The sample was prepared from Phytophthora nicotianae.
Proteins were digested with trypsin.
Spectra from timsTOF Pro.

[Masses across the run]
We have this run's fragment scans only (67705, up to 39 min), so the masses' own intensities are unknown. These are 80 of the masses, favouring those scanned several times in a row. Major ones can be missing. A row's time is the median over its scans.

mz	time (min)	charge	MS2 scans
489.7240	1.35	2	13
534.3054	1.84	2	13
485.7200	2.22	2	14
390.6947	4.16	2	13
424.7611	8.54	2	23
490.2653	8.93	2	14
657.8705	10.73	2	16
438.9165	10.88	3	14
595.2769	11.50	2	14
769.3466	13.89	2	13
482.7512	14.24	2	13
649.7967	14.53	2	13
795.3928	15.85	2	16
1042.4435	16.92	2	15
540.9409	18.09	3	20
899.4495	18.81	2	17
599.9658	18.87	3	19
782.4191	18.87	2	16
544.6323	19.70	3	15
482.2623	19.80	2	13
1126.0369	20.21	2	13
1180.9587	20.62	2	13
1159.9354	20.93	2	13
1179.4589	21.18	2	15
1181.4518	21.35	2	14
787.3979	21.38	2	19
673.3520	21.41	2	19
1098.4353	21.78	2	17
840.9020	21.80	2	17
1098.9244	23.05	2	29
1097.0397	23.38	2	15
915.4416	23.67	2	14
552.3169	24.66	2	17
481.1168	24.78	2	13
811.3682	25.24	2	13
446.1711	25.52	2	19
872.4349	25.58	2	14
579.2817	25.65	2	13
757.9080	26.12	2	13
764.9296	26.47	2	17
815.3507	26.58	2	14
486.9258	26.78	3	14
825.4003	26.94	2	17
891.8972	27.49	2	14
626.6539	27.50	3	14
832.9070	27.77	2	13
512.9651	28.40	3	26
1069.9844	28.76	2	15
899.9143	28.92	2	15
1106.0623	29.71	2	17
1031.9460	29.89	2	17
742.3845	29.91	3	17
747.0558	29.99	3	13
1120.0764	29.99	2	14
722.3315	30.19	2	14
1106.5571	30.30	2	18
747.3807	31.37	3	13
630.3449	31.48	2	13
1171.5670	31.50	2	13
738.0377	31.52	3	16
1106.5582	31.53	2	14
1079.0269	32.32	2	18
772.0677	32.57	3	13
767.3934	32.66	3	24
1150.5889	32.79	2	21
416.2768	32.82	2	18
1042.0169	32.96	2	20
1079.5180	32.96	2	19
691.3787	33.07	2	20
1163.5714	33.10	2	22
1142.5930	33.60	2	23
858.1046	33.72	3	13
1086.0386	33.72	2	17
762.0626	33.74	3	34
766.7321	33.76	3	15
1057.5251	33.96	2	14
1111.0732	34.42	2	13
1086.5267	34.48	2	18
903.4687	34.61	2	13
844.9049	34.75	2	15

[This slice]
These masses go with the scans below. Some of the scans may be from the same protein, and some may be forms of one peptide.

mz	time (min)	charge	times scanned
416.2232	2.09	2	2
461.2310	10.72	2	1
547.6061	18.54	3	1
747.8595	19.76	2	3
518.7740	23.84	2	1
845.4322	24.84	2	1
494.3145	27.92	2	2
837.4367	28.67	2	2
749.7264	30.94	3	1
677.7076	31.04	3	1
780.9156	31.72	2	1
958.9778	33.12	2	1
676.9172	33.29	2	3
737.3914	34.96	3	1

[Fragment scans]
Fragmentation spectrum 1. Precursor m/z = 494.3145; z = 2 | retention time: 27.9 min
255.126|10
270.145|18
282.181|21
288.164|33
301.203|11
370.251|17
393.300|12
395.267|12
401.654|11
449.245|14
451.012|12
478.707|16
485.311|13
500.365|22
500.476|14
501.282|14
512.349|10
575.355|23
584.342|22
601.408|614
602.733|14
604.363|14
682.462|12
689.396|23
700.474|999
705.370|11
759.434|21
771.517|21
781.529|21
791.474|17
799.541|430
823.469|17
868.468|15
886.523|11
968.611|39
Peptide call: STVVTLVIR
Estimated confidence: 99%
From: Uncharacterized protein (AM587_10006272, A0A0W8B2T8)
Fragment ions: 500.365: y(4), 601.408: y(5), 301.203: y(5)^2, 700.474: y(6), 799.541: y(7), 370.251: y(3)-17, 682.462: y(6)-18, 781.529: y(7)-18, 270.145: b(3)-18, 485.311: p-18^2

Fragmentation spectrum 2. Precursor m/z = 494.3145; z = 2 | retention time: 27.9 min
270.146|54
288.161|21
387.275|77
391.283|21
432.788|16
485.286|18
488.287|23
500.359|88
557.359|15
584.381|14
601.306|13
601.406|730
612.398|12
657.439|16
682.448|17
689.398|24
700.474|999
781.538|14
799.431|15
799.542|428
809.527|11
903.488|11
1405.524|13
Same precursor as scan 1 and at about the same time. The peaks in common include scan 1's y(4), y(5), y(6) and y(7).
Peptide call: STVVTLVIR
Estimated confidence: 99%
From: Uncharacterized protein (AM587_10006272, A0A0W8B2T8)
Fragment ions: 387.275: y(3), 500.359: y(4), 601.406: y(5), 700.474: y(6), 799.542: y(7), 288.161: b(3), 584.381: y(5)-17, 781.538: y(7)-18, 270.146: b(3)-18

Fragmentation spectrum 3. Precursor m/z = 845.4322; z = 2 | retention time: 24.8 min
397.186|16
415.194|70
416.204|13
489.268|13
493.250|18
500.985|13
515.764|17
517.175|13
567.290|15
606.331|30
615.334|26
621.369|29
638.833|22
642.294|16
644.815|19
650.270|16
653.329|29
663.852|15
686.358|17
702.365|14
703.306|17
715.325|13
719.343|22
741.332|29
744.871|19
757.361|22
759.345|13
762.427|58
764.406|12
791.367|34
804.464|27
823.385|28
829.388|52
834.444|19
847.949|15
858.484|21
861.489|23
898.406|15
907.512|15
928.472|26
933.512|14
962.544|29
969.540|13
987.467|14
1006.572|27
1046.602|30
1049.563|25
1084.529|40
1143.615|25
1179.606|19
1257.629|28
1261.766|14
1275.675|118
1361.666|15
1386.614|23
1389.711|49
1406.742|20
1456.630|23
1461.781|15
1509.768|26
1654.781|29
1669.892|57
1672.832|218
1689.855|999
Peptide call: TQANPESTVGVLAM(ox)AGK
Estimated confidence: 99%
From: 26S proteasome regulatory subunit RPN10 (AM587_10006299, W2MF94)
Fragment ions: 493.250: y(5), 606.331: y(6), 762.427: y(8), 861.489: y(9), 962.544: y(10), 1049.563: y(11), 1275.675: y(13), 1389.711: y(14), 415.194: b(4), 1084.529: b(11), 1257.629: y(13)-18, 686.358: y(14)-18^2, 397.186: b(4)-18, 1179.606: b(12)-18, 1689.855: p

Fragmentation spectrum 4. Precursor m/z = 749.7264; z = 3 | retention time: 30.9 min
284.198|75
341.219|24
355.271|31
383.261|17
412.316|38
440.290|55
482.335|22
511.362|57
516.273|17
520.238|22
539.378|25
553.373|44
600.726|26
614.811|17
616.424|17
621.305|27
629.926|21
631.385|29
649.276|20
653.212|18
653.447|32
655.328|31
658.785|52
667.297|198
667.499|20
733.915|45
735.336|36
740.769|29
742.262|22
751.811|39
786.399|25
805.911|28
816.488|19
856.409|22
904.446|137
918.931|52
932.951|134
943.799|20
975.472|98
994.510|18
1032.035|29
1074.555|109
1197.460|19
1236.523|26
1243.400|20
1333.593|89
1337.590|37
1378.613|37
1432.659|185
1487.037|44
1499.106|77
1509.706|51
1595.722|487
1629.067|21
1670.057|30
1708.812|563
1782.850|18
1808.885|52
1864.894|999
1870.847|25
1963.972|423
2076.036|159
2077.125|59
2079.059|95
Peptide call: VALVGVLYVPEDEKDGASTER
Estimated confidence: 99%
From: PH domain-containing protein (L914_04896, W2NUA1)
Fragment ions: 735.336: y(7), 1236.523: y(11), 1333.593: y(12), 667.297: y(12)^2, 1432.659: y(13), 1595.722: y(14), 1708.812: y(15), 904.446: y(16)^2, 1864.894: y(17), 932.951: y(17)^2, 1963.972: y(18), 655.328: y(18)^3, 1074.555: y(20)^2, 284.198: b(3), 383.261: b(4), 440.290: b(5), 658.785: y(12)-17^2, 805.911: b(15)-17^2, 355.271: a(4), 341.219: int. ALVG

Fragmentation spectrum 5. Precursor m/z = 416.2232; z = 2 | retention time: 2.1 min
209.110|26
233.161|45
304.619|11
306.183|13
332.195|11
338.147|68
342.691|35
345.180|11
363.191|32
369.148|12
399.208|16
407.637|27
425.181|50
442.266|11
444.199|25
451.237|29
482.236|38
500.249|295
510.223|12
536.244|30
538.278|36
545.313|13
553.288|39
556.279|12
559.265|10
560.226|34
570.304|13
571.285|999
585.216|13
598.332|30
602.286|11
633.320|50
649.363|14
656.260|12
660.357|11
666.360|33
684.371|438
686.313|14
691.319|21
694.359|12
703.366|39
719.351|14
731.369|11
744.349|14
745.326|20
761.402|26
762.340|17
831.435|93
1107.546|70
Peptide call: FLAHESK
Estimated confidence: 98%
From: Temptin (AM587_10005730, W2P0R5)
Fragment ions: 363.191: y(3), 500.249: y(4), 571.285: y(5), 684.371: y(6), 342.691: y(6)^2, 332.195: b(3), 345.180: y(3)-18, 482.236: y(4)-18, 666.360: y(6)-18, 451.237: b(4)-18, 233.161: a(2), 831.435: p, 338.147: int. AHE, 425.181: int. AHES

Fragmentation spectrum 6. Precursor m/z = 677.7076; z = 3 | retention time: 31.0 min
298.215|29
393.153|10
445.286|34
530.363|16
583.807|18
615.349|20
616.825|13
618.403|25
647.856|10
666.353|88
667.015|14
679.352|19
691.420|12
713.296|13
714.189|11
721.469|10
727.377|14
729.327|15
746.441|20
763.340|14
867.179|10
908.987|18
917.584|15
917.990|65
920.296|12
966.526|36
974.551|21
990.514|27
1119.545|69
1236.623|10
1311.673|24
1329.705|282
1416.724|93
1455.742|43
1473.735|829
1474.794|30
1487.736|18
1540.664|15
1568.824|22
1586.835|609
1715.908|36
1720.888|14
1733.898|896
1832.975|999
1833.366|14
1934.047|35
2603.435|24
Peptide call: VVVFIGSPIEEDEKQLTK
Estimated confidence: 99%
From: 26S proteasome regulatory subunit RPN10 (AM587_10006299, W2MF94)
Fragment ions: 746.441: y(6), 990.514: y(8), 1119.545: y(9), 616.825: y(10)^2, 1329.705: y(11), 1416.724: y(12), 1473.735: y(13), 1586.835: y(14), 1733.898: y(15), 1832.975: y(16), 966.526: y(17)^2, 298.215: b(3), 445.286: b(4), 1311.673: y(11)-18, 1455.742: y(13)-18, 1568.824: y(14)-18, 1715.908: y(15)-18

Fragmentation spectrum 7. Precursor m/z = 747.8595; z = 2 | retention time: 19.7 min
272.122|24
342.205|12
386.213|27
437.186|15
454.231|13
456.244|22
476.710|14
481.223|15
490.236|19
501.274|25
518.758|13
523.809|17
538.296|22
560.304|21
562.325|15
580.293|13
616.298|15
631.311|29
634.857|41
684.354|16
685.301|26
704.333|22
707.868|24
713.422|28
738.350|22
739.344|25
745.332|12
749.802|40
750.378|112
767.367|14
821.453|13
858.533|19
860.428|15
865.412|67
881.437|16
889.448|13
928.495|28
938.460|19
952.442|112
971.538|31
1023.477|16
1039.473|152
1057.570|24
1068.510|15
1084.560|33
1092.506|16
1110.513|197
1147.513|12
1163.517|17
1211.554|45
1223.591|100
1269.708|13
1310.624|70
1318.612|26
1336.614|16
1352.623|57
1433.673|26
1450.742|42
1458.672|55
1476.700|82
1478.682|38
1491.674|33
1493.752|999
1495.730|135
Peptide call: AAELASSDPDYSIR
Estimated confidence: 99%
From: Catalase (cat2, A9QNB5)
Fragment ions: 538.296: y(4), 750.378: y(6), 865.412: y(7), 952.442: y(8), 1039.473: y(9), 1110.513: y(10), 1223.591: y(11), 1352.623: y(12), 272.122: b(3), 456.244: b(5), 745.332: b(8), 1092.506: y(10)-18, 739.344: p-17^2

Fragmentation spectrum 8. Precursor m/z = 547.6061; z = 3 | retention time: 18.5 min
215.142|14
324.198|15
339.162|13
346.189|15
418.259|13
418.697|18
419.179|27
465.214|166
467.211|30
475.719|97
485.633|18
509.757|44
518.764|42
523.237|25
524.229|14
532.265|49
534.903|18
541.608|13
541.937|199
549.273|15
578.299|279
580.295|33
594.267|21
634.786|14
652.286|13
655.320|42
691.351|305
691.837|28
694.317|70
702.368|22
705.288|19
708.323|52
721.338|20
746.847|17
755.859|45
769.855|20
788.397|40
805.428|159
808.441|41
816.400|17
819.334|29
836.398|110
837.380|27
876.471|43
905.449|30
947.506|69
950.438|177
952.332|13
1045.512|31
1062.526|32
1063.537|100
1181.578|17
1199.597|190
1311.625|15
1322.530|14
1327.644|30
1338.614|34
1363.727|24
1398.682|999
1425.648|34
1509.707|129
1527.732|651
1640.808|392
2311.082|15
Peptide call: LEAQHDAANLLC(cam)GTK
Estimated confidence: 99%
From: 26S proteasome regulatory subunit RPN10 (AM587_10006299, W2MF94)
Fragment ions: 465.214: y(4), 578.299: y(5), 346.189: y(6)^2, 805.428: y(7), 876.471: y(8), 947.506: y(9), 1062.526: y(10), 1199.597: y(11), 1327.644: y(12), 1398.682: y(13), 1527.732: y(14), 694.317: b(6), 836.398: b(8), 418.697: b(8)^2, 950.438: b(9), 475.719: b(9)^2, 1063.537: b(10), 532.265: b(10)^2, 788.397: y(7)-17, 1181.578: y(11)-18, 655.320: y(12)-18^2, 1509.707: y(14)-18, 755.859: y(14)-17^2, 467.211: b(9)-17^2, 1045.512: b(10)-18, 580.295: b(11)-17^2, 215.142: a(2), 541.608: p-18^3, 541.937: p-17^3, 1640.808: p

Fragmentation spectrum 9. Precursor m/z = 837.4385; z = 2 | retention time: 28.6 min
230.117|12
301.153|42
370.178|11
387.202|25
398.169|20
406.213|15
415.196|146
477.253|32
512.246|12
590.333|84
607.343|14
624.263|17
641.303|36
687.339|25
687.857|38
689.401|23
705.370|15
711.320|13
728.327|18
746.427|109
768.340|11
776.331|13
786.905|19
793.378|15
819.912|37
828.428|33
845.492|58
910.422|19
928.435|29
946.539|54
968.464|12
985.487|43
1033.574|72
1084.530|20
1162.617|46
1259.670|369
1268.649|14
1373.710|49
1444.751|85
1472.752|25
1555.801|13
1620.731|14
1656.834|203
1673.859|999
Relative to scan 3, this peptide measures about 15.99 Da lighter. Shared peaks include scan 3's b(4) and b(11). Shifted by that mass: that scan's y(5) to 477.253, y(6) to 590.333, y(8) to 746.427, y(9) to 845.492, y(10) to 946.539.
Peptide call: TQANPESTVGVLAMAGK
Estimated confidence: 99%
From: 26S proteasome regulatory subunit RPN10 (AM587_10006299, W2MF94)
Fragment ions: 406.213: y(4), 477.253: y(5), 590.333: y(6), 689.401: y(7), 746.427: y(8), 845.492: y(9), 946.539: y(10), 1033.574: y(11), 1162.617: y(12), 1259.670: y(13), 1373.710: y(14), 1444.751: y(15), 786.905: y(16)^2, 230.117: b(2), 301.153: b(3), 415.196: b(4), 512.246: b(5), 728.327: b(7), 928.435: b(9), 1084.530: b(11), 1268.649: b(13), 1555.801: y(16)-17, 398.169: b(4)-17, 624.263: b(6)-17, 910.422: b(9)-18, 387.202: a(4), 828.428: p-18^2, 1673.859: p

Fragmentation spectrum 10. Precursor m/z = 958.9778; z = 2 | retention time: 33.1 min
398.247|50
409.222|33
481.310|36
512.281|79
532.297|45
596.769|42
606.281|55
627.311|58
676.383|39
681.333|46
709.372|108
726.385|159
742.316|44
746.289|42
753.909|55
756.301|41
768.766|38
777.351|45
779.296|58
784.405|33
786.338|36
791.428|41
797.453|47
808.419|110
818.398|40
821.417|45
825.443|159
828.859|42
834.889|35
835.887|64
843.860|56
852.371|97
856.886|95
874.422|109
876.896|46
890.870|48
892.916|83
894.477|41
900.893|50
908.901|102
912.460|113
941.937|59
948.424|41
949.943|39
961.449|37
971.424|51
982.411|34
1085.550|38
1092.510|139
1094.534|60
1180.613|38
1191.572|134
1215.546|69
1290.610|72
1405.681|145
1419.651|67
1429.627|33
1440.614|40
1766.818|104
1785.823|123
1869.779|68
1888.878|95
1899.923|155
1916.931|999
Peptide call: NNIAVDVVSMGDLDANAAK
Estimated confidence: 90%
From: 26S proteasome regulatory subunit RPN10 (AM587_10006299, W2MF94)
Fragment ions: 874.422: y(9), 1092.510: y(11), 1191.572: y(12), 1405.681: y(14), 512.281: b(5), 627.311: b(6), 726.385: b(7), 825.443: b(8), 1215.546: b(12), 808.419: b(8)-17, 894.477: b(9)-18, 797.453: a(8), 1916.931: p

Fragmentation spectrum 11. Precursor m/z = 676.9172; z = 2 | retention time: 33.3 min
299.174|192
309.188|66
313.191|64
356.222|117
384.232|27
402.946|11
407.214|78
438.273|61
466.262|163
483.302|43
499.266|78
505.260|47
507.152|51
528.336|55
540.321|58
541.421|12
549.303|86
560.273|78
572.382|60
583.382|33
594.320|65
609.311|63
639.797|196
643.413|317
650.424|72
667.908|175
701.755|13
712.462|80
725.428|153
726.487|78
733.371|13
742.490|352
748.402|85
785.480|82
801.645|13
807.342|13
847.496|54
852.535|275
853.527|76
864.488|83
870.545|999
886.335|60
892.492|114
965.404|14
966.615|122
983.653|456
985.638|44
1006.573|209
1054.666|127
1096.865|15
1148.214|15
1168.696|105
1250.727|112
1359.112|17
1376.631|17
Peptide call: LANAIQVAQLALK
Estimated confidence: 99%
From: 26S proteasome regulatory subunit RPN10 (AM587_10006299, W2MF94)
Fragment ions: 572.382: y(5), 643.413: y(6), 742.490: y(7), 870.545: y(8), 1054.666: y(10), 1168.696: y(11), 299.174: b(3), 483.302: b(5), 853.527: y(8)-17, 966.615: y(9)-17, 466.262: b(5)-17, 594.320: b(6)-17, 892.492: b(9)-17, 667.908: p-18^2, 313.191: int. AIQ

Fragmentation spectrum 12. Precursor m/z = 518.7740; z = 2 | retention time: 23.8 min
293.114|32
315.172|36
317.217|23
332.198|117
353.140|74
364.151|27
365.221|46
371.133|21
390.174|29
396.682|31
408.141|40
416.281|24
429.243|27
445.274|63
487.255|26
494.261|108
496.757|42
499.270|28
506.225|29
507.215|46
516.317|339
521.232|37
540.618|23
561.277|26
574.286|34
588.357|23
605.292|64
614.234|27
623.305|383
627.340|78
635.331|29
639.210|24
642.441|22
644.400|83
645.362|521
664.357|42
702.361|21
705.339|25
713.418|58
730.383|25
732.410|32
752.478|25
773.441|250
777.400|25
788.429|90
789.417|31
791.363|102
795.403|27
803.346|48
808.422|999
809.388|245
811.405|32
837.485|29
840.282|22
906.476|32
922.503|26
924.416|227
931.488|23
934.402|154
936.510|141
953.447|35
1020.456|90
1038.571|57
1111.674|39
Peptide call: DLYEAIANK
Estimated confidence: 75%
From: Catalase (cat2, A9QNB5), if the peptide is right
Fragment ions: 332.198: y(3), 445.274: y(4), 516.317: y(5), 645.362: y(6), 808.422: y(7), 521.232: b(4), 705.339: b(6), 315.172: y(3)-17, 627.340: y(6)-18, 293.114: int. YE, 364.151: int. YEA

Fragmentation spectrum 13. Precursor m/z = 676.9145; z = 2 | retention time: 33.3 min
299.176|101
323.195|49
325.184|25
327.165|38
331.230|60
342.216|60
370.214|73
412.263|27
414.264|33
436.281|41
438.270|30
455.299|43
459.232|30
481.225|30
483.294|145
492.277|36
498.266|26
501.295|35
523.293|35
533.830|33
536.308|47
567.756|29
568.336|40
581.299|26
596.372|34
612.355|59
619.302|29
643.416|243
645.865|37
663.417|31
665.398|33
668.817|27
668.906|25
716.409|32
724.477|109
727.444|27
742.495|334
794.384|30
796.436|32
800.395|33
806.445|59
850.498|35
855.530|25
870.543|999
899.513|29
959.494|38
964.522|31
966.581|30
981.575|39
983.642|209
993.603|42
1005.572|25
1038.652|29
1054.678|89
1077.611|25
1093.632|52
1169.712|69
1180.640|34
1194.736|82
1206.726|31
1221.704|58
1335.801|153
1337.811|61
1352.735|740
The same precursor as scan 11 and at about the same time. Recurring here: scan 11's b(3), b(5), y(6), y(7), y(8) and y(10).
Peptide call: LANAIQVAQLALK
Estimated confidence: 99%
From: 26S proteasome regulatory subunit RPN10 (AM587_10006299, W2MF94)
Fragment ions: 331.230: y(3), 643.416: y(6), 742.495: y(7), 870.543: y(8), 983.642: y(9), 1054.678: y(10), 299.176: b(3), 370.214: b(4), 483.294: b(5), 1093.632: b(11), 1206.726: b(12), 966.581: y(9)-17, 1005.572: b(10)-17, 342.216: a(4), 455.299: a(5)

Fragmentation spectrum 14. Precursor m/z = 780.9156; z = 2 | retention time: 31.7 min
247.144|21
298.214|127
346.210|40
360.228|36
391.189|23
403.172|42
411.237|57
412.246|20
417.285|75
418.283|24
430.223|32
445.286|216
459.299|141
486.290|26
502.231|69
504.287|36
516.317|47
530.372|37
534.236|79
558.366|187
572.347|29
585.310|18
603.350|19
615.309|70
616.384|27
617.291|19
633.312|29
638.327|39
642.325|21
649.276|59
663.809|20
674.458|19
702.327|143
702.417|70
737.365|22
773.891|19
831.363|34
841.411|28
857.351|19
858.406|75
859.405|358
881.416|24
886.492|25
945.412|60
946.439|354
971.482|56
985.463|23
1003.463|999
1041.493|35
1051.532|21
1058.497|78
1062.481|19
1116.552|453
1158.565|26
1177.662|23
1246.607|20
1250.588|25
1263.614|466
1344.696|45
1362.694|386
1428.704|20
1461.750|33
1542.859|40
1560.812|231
Relative to scan 6, the neutral mass is about 470.28 Da lighter. The peaks in common include scan 6's b(3) and b(4). Moved by the same mass: scan 6's y(9) to 649.276 (y(5) here), y(11) to 859.405 (y(7) here), y(12) to 946.439 (y(8) here), y(13) to 1003.463 (y(9) here), y(14) to 1116.552 (y(10) here).
Peptide call: VVVFIGSPIEEDEK
Estimated confidence: 99%
From: 26S proteasome regulatory subunit RPN10 (AM587_10006299, W2MF94)
Fragment ions: 391.189: y(3), 649.276: y(5), 859.405: y(7), 946.439: y(8), 1003.463: y(9), 502.231: y(9)^2, 1116.552: y(10), 1263.614: y(11), 1362.694: y(12), 1461.750: y(13), 298.214: b(3), 445.286: b(4), 558.366: b(5), 702.417: b(7), 985.463: y(9)-18, 1246.607: y(11)-17, 417.285: a(4), 530.372: a(5), 1560.812: p, 247.144: int. VF, 360.228: int. VFI, 459.299: int. VVFI

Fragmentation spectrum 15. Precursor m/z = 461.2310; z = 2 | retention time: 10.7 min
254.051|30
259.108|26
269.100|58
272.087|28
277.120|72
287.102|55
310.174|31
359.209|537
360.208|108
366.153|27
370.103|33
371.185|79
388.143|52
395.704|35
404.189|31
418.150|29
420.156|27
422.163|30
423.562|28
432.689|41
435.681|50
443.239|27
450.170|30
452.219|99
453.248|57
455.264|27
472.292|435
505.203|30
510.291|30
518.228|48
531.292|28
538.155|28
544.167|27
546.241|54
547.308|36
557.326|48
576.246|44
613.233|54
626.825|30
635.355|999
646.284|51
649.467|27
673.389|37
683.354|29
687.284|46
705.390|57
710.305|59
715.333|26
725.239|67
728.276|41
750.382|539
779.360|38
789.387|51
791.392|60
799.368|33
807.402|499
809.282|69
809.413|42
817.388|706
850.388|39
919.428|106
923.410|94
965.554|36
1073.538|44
Peptide call: NGDYIPSR
Estimated confidence: 90%
From: 26S proteasome regulatory subunit RPN10 (AM587_10006299, W2MF94)
Fragment ions: 359.209: y(3), 472.292: y(4), 635.355: y(5), 750.382: y(6), 807.402: y(7), 287.102: b(3), 450.170: b(4), 455.264: y(4)-17, 789.387: y(7)-18, 259.108: a(3), 452.219: p-18^2

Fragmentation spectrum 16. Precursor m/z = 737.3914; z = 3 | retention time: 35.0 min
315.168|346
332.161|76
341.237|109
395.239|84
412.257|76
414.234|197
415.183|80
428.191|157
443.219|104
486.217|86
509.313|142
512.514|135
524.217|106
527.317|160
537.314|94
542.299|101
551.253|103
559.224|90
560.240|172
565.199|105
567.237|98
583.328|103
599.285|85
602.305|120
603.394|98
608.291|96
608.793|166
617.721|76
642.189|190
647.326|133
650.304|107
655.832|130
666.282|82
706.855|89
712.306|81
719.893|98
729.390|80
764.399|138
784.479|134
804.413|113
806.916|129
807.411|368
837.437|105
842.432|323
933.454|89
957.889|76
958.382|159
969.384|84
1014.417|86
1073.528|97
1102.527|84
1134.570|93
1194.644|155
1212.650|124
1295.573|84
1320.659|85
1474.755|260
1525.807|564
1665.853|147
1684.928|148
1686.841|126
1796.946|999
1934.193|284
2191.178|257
Peptide call: SVQVLASPTDNMGTLLSAIHR
Estimated confidence: 90%
From: 26S proteasome regulatory subunit RPN10 (AM587_10006299, W2MF94)
Fragment ions: 583.328: y(5), 1212.650: y(11), 1525.807: y(14), 806.916: y(15)^2, 842.432: y(16)^2, 1796.946: y(17), 315.168: b(3), 414.234: b(4), 527.317: b(5), 1194.644: y(11)-18, 655.832: y(12)-17^2, 1665.853: y(16)-18, 509.313: b(5)-18, 412.257: int. QVLA, 559.224: int. PTDNM

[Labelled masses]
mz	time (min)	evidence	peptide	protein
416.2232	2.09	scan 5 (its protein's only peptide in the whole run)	FLAHESK	Temptin (W2P0R5) (rests on one peptide)
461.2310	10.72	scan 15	NGDYIPSR	26S proteasome regulatory subunit RPN10 (W2MF94)
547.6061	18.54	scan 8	LEAQHDAANLLC(cam)GTK	26S proteasome regulatory subunit RPN10 (W2MF94)
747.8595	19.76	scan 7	AAELASSDPDYSIR	cat2
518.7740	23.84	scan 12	DLYEAIANK (uncertain)	cat2, if the peptide is right
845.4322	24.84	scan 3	TQANPESTVGVLAM(ox)AGK	26S proteasome regulatory subunit RPN10 (W2MF94)
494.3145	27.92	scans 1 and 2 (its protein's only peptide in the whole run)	STVVTLVIR	Uncharacterized protein (A0A0W8B2T8) (rests on one peptide)
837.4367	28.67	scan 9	TQANPESTVGVLAMAGK	26S proteasome regulatory subunit RPN10 (W2MF94)
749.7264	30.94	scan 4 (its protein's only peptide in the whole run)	VALVGVLYVPEDEKDGASTER	PH domain-containing protein (W2NUA1) (rests on one peptide)
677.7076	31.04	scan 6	VVVFIGSPIEEDEKQLTK	26S proteasome regulatory subunit RPN10 (W2MF94)
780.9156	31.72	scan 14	VVVFIGSPIEEDEK	26S proteasome regulatory subunit RPN10 (W2MF94)
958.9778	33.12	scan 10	NNIAVDVVSMGDLDANAAK	26S proteasome regulatory subunit RPN10 (W2MF94)
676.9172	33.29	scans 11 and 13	LANAIQVAQLALK	26S proteasome regulatory subunit RPN10 (W2MF94)
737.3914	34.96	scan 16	SVQVLASPTDNMGTLLSAIHR	26S proteasome regulatory subunit RPN10 (W2MF94)

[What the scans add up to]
- Scans 3, 6, 8, 9, 10, 11, 13, 14, 15 and 16: 8 peptides of 26S proteasome regulatory subunit RPN10 (AM587_10006299, W2MF94). These scans cover residues 18-78, 87-99, 110-127 and 135-153 of its 356 residues.